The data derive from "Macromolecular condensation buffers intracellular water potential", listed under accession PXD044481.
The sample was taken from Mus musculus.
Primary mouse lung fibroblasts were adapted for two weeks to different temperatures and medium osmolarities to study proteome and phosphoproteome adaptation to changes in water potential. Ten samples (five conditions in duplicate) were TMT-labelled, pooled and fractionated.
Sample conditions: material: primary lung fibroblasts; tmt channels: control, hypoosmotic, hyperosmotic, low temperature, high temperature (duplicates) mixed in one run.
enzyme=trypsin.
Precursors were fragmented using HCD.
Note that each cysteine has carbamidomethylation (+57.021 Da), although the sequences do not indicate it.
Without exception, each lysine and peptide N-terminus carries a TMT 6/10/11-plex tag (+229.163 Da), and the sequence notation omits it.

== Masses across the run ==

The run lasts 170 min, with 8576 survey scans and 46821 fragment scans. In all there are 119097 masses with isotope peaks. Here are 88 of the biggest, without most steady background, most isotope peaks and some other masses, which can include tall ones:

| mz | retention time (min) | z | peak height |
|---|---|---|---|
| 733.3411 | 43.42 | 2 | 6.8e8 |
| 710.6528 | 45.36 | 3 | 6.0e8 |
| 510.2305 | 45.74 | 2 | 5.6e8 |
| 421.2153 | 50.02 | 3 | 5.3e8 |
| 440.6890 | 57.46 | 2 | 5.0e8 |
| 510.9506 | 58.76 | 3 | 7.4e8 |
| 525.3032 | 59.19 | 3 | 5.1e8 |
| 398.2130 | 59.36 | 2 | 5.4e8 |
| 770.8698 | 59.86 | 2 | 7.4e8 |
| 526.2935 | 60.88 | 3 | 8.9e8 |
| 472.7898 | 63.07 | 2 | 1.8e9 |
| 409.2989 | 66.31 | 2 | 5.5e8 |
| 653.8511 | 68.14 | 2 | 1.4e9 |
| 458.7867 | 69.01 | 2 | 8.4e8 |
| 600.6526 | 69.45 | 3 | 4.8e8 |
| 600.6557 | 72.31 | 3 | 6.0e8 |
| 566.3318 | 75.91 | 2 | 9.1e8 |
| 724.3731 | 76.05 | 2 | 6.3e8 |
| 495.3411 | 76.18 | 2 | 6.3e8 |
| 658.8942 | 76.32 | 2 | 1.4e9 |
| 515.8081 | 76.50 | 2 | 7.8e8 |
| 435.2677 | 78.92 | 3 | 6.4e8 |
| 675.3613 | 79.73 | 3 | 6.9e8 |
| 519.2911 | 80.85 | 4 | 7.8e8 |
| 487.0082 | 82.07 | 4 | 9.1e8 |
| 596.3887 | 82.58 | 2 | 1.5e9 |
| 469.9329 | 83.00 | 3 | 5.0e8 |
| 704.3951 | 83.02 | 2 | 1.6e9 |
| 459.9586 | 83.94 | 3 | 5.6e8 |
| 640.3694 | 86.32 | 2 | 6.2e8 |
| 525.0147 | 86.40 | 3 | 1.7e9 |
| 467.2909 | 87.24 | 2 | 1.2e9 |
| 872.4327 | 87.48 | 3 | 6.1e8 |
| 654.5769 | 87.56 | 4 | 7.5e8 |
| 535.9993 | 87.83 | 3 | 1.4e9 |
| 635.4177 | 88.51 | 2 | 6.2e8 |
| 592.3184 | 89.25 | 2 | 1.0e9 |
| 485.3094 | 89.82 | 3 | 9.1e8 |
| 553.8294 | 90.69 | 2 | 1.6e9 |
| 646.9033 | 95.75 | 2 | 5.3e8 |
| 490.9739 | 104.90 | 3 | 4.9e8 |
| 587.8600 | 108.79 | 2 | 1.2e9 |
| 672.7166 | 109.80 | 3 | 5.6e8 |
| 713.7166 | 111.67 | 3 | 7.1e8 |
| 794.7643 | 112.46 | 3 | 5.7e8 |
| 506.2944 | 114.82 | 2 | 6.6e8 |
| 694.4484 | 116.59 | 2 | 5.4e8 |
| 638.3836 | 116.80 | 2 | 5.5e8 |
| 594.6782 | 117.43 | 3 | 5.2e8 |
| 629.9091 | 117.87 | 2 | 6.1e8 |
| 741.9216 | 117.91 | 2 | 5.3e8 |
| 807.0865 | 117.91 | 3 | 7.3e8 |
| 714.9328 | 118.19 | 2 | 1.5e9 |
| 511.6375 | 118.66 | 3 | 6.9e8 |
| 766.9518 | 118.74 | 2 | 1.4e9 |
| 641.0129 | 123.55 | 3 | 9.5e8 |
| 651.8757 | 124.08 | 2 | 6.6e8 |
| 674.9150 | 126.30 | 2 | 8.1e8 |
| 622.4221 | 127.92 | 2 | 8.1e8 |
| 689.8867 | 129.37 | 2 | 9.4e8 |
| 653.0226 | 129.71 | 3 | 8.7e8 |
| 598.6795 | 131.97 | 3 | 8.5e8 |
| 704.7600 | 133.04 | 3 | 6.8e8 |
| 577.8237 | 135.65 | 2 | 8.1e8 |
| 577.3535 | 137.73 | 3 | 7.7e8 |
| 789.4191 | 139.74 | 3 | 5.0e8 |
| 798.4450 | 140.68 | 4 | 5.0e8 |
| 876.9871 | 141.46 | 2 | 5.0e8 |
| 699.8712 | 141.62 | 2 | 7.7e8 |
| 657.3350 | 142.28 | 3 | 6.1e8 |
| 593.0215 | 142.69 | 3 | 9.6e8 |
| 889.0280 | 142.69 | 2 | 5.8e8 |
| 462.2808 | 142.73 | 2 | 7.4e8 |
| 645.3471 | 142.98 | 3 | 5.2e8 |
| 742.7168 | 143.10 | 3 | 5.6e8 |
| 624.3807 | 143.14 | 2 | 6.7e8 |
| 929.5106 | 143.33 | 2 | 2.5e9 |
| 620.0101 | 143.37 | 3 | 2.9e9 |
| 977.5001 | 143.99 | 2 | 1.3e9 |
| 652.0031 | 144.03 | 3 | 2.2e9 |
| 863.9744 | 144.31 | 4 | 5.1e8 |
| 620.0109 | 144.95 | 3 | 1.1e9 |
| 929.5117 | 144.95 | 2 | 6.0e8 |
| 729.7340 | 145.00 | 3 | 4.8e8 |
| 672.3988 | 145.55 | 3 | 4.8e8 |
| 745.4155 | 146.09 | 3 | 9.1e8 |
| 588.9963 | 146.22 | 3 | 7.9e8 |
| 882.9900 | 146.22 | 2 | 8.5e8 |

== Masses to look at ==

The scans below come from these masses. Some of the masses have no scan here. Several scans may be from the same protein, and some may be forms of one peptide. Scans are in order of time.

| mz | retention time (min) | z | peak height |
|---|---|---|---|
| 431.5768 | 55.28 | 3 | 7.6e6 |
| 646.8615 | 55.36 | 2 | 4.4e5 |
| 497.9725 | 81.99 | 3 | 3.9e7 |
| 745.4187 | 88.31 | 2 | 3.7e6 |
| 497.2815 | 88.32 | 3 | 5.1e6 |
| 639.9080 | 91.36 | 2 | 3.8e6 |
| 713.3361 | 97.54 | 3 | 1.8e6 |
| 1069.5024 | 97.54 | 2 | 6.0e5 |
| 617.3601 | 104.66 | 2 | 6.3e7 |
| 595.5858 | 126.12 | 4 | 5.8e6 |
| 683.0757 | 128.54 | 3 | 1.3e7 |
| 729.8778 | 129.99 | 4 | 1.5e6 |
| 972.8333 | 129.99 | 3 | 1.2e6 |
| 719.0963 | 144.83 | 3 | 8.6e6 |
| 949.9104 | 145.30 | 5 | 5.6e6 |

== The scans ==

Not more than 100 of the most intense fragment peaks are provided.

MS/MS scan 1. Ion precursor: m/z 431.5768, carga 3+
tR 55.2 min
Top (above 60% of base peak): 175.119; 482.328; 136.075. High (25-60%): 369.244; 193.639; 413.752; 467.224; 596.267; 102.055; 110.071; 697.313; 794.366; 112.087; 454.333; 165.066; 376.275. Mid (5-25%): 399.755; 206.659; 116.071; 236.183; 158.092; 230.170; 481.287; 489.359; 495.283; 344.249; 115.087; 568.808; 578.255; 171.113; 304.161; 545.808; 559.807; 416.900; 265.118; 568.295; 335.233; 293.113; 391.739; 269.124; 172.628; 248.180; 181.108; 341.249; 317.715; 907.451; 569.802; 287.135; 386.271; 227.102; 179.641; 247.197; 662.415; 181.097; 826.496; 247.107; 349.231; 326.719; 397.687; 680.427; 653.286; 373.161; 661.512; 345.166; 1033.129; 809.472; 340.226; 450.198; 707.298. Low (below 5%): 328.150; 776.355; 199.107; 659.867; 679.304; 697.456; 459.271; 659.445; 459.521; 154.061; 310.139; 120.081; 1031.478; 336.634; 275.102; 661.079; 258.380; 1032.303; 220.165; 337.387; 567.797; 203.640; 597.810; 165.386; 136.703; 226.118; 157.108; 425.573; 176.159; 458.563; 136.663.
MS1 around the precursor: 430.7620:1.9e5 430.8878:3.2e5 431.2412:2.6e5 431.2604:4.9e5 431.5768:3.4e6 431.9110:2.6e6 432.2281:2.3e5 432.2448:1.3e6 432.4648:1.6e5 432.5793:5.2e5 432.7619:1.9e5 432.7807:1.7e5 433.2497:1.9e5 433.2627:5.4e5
Peptide candidates:
#1 RLPTEYER | near certain, 99%
Peak assignments:
  175.119 y1
  482.328 b2-NH3
  136.075 imm. Y
  193.639 b1^2+
  413.752 b5^2+
  467.224 y3
  596.267 y4
  102.055 imm. E
  697.313 y5
  794.366 y6
  112.087 imm. R-NH3
  158.092 y1-NH3
  230.170 whole tag
  495.283 b6^2+
  578.255 y4-H2O
  171.113 int PT-CO
  304.161 y2
  559.807 b7^2+
  265.118 int EY-CO
  293.113 int EY
  907.451 y7
  287.135 y2-NH3
  386.271 b1
  181.097 int PT-H2O
  826.496 b5
  349.231 b4^2+
  397.687 y6^2+
  680.427 b4-NH3
  809.472 b5-NH3
  340.226 b4-H2O^2+
  450.198 y3-NH3
  328.150 int PTE
  776.355 y6-H2O
  199.107 int PT
  679.304 y5-H2O
  697.456 b4
  310.139 int PTE-H2O
  275.102 int EY-H2O
  157.108 y1-H2O
  425.573 p-H2O^3+

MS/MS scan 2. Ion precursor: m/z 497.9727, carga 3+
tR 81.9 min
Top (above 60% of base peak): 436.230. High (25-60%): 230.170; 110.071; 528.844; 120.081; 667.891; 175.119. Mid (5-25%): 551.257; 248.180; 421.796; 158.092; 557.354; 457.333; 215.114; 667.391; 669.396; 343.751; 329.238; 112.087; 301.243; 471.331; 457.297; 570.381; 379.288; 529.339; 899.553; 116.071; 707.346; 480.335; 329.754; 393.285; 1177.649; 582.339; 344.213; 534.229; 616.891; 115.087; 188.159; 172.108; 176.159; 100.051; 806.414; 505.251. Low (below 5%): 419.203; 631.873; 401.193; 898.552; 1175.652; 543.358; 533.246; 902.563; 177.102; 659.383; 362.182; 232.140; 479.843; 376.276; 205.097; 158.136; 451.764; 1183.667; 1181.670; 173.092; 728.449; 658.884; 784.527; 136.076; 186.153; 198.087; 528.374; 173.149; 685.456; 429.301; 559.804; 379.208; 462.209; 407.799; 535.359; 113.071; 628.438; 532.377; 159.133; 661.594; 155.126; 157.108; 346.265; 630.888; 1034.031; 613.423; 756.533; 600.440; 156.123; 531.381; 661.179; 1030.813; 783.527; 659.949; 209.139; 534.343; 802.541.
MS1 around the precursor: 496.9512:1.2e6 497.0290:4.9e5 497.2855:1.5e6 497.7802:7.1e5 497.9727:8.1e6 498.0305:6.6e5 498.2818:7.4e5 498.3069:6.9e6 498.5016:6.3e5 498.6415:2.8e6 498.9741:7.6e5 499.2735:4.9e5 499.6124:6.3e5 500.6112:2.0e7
Peptide candidates: none found

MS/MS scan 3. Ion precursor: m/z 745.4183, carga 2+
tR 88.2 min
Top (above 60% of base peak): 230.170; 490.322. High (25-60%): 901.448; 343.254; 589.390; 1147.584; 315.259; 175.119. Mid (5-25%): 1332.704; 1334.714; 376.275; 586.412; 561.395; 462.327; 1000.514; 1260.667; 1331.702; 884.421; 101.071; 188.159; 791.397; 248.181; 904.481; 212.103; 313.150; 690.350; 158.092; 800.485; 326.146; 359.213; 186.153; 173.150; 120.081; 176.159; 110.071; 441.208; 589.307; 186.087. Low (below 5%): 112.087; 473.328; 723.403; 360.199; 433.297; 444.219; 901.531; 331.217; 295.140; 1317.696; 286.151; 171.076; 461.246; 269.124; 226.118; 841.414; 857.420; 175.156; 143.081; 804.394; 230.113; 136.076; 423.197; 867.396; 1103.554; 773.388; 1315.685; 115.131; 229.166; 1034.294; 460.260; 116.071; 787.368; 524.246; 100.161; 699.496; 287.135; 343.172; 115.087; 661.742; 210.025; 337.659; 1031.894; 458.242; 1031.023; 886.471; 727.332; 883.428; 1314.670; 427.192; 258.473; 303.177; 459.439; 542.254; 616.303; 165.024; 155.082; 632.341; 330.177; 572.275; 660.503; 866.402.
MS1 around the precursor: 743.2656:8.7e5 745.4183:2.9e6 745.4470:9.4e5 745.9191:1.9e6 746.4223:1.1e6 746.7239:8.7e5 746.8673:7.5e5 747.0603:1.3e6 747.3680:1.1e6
Peptide candidates:
#1 LFVPNTQTGQR | near certain, 99%
Peak assignments:
  230.170 whole tag
  490.322 b2
  901.448 y8
  343.254 b1
  589.390 b3
  1147.584 y10
  315.259 a1
  175.119 y1
  561.395 a3
  462.327 a2
  1000.514 y9
  884.421 y8-NH3
  101.071 imm. Q
  212.103 int PN
  313.150 int PNT
  690.350 y6
  158.092 y1-NH3
  800.485 b5
  120.081 imm. F
  441.208 int PNTQ
  589.307 y5
  186.087 int GQ
  112.087 imm. R-NH3
  360.199 y3
  444.219 y4-NH3
  901.531 b6
  295.140 int PNT-H2O
  286.151 y2-NH3
  461.246 y4
  269.124 int QTG-H2O
  804.394 y7
  230.113 int TQ
  787.368 y7-NH3
  287.135 int QTG
  343.172 y3-NH3
  458.242 int FVPN
  303.177 y2
  542.254 int PNTQT
  572.275 y5-NH3

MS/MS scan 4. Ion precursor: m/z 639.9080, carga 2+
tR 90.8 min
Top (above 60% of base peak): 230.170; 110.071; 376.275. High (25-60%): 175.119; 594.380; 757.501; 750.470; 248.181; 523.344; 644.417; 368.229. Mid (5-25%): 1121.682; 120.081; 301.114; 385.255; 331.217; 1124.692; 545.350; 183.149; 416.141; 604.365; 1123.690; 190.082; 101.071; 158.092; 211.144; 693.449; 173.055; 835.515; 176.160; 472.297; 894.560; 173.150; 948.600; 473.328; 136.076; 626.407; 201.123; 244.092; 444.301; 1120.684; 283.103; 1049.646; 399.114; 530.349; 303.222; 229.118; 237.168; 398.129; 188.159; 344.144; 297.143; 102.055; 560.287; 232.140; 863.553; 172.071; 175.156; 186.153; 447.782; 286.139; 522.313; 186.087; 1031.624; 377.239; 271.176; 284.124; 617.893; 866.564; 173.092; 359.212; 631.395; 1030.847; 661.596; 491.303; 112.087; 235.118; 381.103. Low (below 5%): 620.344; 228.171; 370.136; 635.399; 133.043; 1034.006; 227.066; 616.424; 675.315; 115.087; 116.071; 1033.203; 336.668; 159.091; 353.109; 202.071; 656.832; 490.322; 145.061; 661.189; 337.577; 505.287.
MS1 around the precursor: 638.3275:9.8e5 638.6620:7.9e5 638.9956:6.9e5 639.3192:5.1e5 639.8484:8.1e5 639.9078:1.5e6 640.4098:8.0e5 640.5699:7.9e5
Peptide candidates:
#1 TLTVLHPLR | near certain, 99%
Peak assignments:
  230.170 whole tag
  110.071 imm. H
  175.119 y1
  757.501 b5
  644.417 b4
  368.229 y3-NH3
  385.255 y3
  331.217 b1
  545.350 b3
  158.092 y1-NH3
  835.515 y7
  894.560 b6
  948.600 y8
  626.407 b4-H2O
  444.301 b2
  303.222 a1
  447.782 b6^2+
  522.313 y4
  271.176 y2-NH3
  866.564 a6
  631.395 p-NH3^2+
  112.087 imm. R-NH3
  635.399 y5
  616.424 a4
  505.287 y4-NH3

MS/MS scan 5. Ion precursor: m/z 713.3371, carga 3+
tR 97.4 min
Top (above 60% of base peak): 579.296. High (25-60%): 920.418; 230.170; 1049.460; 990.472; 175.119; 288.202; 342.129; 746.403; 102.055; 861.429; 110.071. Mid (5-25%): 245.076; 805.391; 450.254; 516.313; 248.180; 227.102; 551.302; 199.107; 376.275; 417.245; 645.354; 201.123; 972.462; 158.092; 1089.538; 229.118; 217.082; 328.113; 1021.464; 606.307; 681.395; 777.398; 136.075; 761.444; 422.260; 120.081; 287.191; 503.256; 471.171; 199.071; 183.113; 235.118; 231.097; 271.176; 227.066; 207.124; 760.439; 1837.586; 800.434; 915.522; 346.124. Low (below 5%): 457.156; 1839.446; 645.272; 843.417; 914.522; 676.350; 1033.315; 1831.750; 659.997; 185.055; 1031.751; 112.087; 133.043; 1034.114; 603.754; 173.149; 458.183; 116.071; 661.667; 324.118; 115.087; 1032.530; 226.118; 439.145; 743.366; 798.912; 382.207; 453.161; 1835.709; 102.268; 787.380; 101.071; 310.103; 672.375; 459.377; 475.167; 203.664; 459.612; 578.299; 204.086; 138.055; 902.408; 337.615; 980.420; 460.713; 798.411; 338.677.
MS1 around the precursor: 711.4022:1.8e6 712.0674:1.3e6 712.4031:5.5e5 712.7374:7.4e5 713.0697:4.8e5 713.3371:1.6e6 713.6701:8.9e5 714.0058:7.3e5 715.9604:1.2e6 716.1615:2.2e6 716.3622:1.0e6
Peptide candidates:
#1 GYEPEDEVEDTEVELR | near certain, 99%
Peak assignments:
  579.296 b3
  920.418 b6
  230.170 whole tag
  1049.460 b7
  990.472 y8
  175.119 y1
  288.202 y2
  342.129 int PED
  746.403 y6
  102.055 imm. E
  861.429 y7
  245.076 int ED
  805.391 b5
  450.254 b2
  516.313 y4
  227.102 int EP
  551.302 a3
  199.107 int EP-CO
  417.245 y3
  645.354 y5
  201.123 int EV-CO
  972.462 y8-H2O
  158.092 y1-NH3
  1089.538 y9
  229.118 int EV
  217.082 int DT
  328.113 int EDT-H2O
  1021.464 a7
  777.398 a5
  136.075 imm. Y
  422.260 a2
  287.191 b1
  471.171 int EPED
  199.071 int DT-H2O
  231.097 int TE
  271.176 y2-NH3
  227.066 int ED-H2O
  346.124 int EDT
  843.417 y7-H2O
  676.350 b4
  112.087 imm. R-NH3
  324.118 int PED-H2O
  787.380 b5-H2O
  475.167 int EDTE
  902.408 b6-H2O

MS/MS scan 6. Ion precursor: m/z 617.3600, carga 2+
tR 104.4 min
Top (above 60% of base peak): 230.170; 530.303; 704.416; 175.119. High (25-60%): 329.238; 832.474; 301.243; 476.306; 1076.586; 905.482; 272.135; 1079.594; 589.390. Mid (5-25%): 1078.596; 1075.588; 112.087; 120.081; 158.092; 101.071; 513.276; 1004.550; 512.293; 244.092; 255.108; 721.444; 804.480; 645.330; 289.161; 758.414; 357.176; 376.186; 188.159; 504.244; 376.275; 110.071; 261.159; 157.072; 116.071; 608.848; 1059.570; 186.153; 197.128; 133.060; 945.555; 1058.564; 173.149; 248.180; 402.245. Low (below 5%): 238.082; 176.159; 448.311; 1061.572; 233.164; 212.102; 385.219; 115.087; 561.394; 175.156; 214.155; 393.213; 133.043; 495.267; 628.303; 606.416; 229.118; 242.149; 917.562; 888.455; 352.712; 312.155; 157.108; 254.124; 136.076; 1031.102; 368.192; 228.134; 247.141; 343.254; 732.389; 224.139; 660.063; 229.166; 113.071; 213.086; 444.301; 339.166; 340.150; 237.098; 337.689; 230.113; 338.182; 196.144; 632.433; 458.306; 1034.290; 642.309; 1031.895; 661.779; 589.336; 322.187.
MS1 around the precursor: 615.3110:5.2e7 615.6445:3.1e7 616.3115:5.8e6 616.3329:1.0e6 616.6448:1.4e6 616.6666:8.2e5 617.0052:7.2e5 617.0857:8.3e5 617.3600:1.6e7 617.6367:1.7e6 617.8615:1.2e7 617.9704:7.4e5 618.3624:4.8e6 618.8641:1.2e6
Peptide candidates:
#1 VFLDQINR | near certain, 99%
Peak assignments:
  230.170 whole tag
  530.303 y4
  704.416 b4
  175.119 y1
  329.238 b1
  832.474 b5
  301.243 a1
  476.306 b2
  905.482 y7
  272.135 y2-NH3
  589.390 b3
  112.087 imm. R-NH3
  120.081 imm. F
  158.092 y1-NH3
  101.071 imm. Q
  513.276 y4-NH3
  512.293 y4-H2O
  244.092 int DQ
  804.480 a5
  645.330 y5
  289.161 y2
  758.414 y6
  357.176 int LDQ
  376.186 int FLD
  504.244 int FLDQ
  261.159 int FL
  608.848 p-NH3^2+
  945.555 b6
  402.245 y3
  448.311 a2
  233.164 int FL-CO
  385.219 y3-NH3
  561.394 a3
  214.155 int QI-CO
  628.303 y5-NH3
  229.118 int LD
  242.149 int QI
  917.562 a6
  888.455 y7-NH3
  157.108 y1-H2O
  228.134 int IN

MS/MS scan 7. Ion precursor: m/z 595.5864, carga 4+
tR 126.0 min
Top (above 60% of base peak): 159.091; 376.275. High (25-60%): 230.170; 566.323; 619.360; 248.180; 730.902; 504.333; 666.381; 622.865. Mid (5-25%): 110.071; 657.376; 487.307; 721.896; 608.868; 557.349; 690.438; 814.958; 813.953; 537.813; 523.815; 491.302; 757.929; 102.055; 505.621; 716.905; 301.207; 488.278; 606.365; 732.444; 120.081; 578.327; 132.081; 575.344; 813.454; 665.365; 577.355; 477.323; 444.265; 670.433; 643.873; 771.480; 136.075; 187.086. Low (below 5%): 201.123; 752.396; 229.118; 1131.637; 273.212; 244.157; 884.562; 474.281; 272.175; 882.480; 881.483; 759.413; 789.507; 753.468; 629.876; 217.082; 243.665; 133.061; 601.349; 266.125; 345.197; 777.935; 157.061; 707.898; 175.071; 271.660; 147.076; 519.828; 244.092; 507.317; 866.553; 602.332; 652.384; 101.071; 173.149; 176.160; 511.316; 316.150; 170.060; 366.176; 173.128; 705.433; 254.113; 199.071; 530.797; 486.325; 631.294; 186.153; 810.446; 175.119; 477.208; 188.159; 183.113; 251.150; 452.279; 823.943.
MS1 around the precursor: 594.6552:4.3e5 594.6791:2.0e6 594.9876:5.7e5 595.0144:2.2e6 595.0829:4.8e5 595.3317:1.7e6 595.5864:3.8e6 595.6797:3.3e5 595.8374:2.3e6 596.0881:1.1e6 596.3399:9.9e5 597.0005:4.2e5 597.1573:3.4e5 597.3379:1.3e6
Peptide candidates:
#1 DVLLTLHQHLDLSSSDK | near certain, 99%
Peak assignments:
  376.275 y1
  230.170 whole tag
  110.071 imm. H
  557.349 b3
  491.302 y2
  757.929 b11^2+
  505.621 b11^3+
  575.344 b8^2+
  665.365 y4
  444.265 b2
  670.433 b4
  643.873 b9^2+
  771.480 b5
  752.396 y5
  884.562 b6
  753.468 b5-H2O
  345.197 b1
  866.553 b6-H2O
  101.071 imm. Q
  511.316 b7^2+
  316.150 int DLS
  366.176 int HLD

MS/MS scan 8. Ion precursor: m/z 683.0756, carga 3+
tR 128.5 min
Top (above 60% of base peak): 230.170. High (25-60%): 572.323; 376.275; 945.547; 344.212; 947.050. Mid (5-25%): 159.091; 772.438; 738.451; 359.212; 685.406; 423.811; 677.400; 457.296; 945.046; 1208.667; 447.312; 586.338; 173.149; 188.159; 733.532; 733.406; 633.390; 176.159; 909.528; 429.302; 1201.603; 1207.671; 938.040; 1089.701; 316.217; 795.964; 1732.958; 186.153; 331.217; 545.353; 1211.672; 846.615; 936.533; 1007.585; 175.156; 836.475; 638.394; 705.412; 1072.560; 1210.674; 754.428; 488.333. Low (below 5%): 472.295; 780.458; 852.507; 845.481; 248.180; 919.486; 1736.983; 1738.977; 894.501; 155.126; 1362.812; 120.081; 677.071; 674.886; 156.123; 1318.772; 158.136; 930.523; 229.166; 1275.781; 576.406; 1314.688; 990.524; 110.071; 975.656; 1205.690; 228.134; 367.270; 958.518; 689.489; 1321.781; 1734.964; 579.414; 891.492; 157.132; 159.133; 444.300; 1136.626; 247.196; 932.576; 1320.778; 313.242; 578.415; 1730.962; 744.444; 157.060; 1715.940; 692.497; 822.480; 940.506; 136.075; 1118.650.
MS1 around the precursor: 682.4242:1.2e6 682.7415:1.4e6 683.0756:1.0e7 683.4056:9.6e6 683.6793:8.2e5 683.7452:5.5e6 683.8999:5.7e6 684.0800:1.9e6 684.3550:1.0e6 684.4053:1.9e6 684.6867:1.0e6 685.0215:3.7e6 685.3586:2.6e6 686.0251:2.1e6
Peptide candidates:
#1 NLDLSWNELKK | near certain, 99%
Peak assignments:
  230.170 whole tag
  572.323 b3
  376.275 y1
  344.212 b1
  159.091 imm. W
  772.438 b5
  738.451 y8^2+
  685.406 b4
  423.811 y3^2+
  677.400 p-NH3^3+
  457.296 b2
  733.532 y2
  429.302 a2
  1201.603 b8
  1089.701 y5
  316.217 a1
  795.964 y9^2+
  545.353 y5^2+
  846.615 y3
  836.475 b10^2+
  638.394 y6^2+
  1072.560 b7
  754.428 b5-H2O
  488.333 y4^2+
  852.507 y10^2+
  1362.812 y7
  677.071 p-H2O^3+
  930.523 a6
  1275.781 y6
  1314.688 b9
  975.656 y4
  367.270 y2^2+
  958.518 b6
  744.444 a5
  940.506 b6-H2O
Likely interfering peptide: ELNFWAK, 2+, precursor 683.40. Ions: y2 447.312, b2 472.295, b3 586.338, y3 633.390, b4 733.406, y4 780.458, y5 894.501, b5 919.486, b6 990.524, y6 1007.585

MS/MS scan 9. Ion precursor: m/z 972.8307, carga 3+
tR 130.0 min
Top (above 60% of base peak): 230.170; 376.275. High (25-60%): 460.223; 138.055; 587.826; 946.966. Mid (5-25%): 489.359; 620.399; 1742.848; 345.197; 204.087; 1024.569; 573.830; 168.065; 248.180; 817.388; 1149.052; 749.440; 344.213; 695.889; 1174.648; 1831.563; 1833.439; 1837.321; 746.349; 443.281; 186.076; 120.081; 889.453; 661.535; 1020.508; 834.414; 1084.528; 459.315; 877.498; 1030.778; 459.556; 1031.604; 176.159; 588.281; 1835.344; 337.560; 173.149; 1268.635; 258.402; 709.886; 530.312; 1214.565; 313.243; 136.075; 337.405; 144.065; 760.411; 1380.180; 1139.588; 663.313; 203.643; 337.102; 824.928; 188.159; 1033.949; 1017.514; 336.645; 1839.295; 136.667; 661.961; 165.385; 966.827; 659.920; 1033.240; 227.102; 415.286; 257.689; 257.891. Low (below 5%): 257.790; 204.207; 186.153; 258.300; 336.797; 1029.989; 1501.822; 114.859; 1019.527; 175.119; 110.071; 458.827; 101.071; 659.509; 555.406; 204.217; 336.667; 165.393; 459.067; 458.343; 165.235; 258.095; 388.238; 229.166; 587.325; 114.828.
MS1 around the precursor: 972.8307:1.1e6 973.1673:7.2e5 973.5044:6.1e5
Peptide candidates:
#1 DDQGTAKPFTEEDFQEMIK | near certain, 99%
Peak assignments:
  230.170 whole tag
  376.275 y1
  460.223 b2
  587.826 b7^2+
  946.966 b13^2+
  489.359 y2
  620.399 y3
  1742.848 y12
  345.197 b1
  1024.569 y6
  817.388 b6
  1149.052 b16^2+
  749.440 y4
  1174.648 b7
  746.349 b5
  120.081 imm. F
  889.453 b12^2+
  1020.508 b14^2+
  1084.528 b15^2+
  877.498 y5
  588.281 b3
  1268.635 y8
  709.886 b9^2+
  1214.565 b17^2+
  760.411 b10^2+
  1139.588 y7
  824.928 b11^2+
  966.827 p-H2O^3+
  101.071 imm. Q

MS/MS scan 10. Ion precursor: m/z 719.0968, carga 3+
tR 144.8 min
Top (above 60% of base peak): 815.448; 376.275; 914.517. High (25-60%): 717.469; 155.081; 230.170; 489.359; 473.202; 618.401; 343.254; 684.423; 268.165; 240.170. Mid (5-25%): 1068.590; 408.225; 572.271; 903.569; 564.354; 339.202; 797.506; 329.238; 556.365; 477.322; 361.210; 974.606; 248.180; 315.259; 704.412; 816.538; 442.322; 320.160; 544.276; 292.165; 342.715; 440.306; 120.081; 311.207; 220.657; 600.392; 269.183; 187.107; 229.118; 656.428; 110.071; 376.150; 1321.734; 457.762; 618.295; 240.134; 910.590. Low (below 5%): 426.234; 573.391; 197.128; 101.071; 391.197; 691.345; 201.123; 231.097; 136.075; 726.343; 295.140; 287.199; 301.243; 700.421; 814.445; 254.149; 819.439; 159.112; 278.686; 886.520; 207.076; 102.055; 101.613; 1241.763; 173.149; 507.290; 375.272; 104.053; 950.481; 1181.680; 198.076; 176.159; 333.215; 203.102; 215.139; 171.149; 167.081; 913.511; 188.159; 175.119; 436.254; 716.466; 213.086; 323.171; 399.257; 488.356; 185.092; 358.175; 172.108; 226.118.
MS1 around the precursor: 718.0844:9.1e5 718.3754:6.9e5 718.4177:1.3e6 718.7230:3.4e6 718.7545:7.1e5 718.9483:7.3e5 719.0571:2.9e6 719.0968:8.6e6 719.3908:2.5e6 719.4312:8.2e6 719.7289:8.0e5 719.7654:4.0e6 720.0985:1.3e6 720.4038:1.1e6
Peptide candidates:
#1 LPPYDVPGIASVVELK | near certain, 99%
Peak assignments:
  815.448 b5
  376.275 y1
  914.517 b6
  717.469 y4
  155.081 int PG
  230.170 whole tag
  489.359 y2
  473.202 int PPYD
  618.401 y3
  343.254 b1
  268.165 int PGI
  1068.590 b8
  572.271 int PPYDV
  903.569 y6
  339.202 int PGIA
  974.606 y7
  315.259 a1
  816.538 y5
  440.306 b2
  600.392 y3-H2O
  187.107 int SV
  229.118 int VE
  376.150 int PYD
  1321.734 b11-H2O
  426.234 int PGIAS
  197.128 int VP
  201.123 int VE-CO
  136.075 imm. Y
  700.421 b4
  254.149 int VPG
  159.112 int SV-CO
  886.520 a6
  102.055 imm. E
  1241.763 y10
  1181.680 b9
  358.175 int PPY
Likely interfering peptide: VINQILTEMDGM(+15.99)STK, 3+, precursor 718.72. Ions: b2 442.322, y2 477.322, b3 556.365, y3 564.354, b4 684.423, b5 797.506, b6 910.590

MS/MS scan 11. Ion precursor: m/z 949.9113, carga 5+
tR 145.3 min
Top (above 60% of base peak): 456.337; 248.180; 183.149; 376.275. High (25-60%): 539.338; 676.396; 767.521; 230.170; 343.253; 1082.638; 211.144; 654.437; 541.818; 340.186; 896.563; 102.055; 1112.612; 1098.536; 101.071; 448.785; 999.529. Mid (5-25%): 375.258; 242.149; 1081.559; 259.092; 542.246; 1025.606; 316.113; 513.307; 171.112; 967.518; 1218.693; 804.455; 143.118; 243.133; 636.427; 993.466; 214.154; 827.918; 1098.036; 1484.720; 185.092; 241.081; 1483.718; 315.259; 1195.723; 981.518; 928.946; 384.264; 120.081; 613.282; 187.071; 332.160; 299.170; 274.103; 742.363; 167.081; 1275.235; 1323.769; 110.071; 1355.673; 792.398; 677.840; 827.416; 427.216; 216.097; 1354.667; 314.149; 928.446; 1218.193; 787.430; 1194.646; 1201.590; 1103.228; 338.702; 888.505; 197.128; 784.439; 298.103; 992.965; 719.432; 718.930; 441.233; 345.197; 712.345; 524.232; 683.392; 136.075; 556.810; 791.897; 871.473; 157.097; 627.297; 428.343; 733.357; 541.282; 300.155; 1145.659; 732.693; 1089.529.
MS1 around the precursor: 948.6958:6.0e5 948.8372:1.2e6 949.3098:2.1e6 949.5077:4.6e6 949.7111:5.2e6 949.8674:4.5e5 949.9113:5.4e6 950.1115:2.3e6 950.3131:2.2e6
Peptide candidates:
#1 IADFGFSNEFTVGSKLDTFCGSPPYAAPELFQGKK with an M+3 precursor | toss-up, 45%
Peak assignments:
  376.275 y1
  676.396 b4
  230.170 whole tag
  343.253 b1
  102.055 imm. E
  101.071 imm. Q
  1081.559 b8
  967.518 b7
  315.259 a1
  120.081 imm. F
  1194.646 b18^2+
  683.392 y15^3+
  136.075 imm. Y

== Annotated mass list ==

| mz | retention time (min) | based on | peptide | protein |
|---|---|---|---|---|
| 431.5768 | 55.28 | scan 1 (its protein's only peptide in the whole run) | RLPTEYER | Mark3 (rests on one peptide) |
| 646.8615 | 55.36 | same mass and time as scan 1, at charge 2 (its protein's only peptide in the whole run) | RLPTEYER | Mark3 (rests on one peptide) |
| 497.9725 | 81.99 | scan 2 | unknown | - |
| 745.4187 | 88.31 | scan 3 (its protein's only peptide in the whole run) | LFVPNTQTGQR | Ocrl (rests on one peptide) |
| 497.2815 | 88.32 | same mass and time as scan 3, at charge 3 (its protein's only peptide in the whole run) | LFVPNTQTGQR | Ocrl (rests on one peptide) |
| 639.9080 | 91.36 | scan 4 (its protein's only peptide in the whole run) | TLTVLHPLR | Yipf5 (rests on one peptide) |
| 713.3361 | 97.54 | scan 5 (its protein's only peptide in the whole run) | GYEPEDEVEDTEVELR | Map3k4 (rests on one peptide) |
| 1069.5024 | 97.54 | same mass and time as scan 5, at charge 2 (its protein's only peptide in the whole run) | GYEPEDEVEDTEVELR | Map3k4 (rests on one peptide) |
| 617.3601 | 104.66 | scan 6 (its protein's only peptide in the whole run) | VFLDQINR | Poglut1 (rests on one peptide) |
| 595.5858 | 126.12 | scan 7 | DVLLTLHQHLDLSSSDK | Pacsin3 |
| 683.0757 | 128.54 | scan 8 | NLDLSWNELKK | Nup160 |
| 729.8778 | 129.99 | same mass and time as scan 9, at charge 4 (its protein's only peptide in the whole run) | DDQGTAKPFTEEDFQEMIK | Mpp7 (rests on one peptide) |
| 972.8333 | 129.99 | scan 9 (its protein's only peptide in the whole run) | DDQGTAKPFTEEDFQEMIK | Mpp7 (rests on one peptide) |
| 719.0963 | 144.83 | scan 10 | LPPYDVPGIASVVELK | Nup160 |
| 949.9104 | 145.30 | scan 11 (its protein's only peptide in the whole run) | IADFGFSNEFTVGSKLDTFCGSPPYAAPELFQGKK with an M+3 precursor (only a guess) | Mark3, if the peptide is right (rests on one peptide) |

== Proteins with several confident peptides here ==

- Scans 8 and 10: 2 peptides of Nuclear pore complex protein Nup160 (Nup160, Q9Z0W3). These scans cover residues 209-224 and 452-462 of its 1402 residues.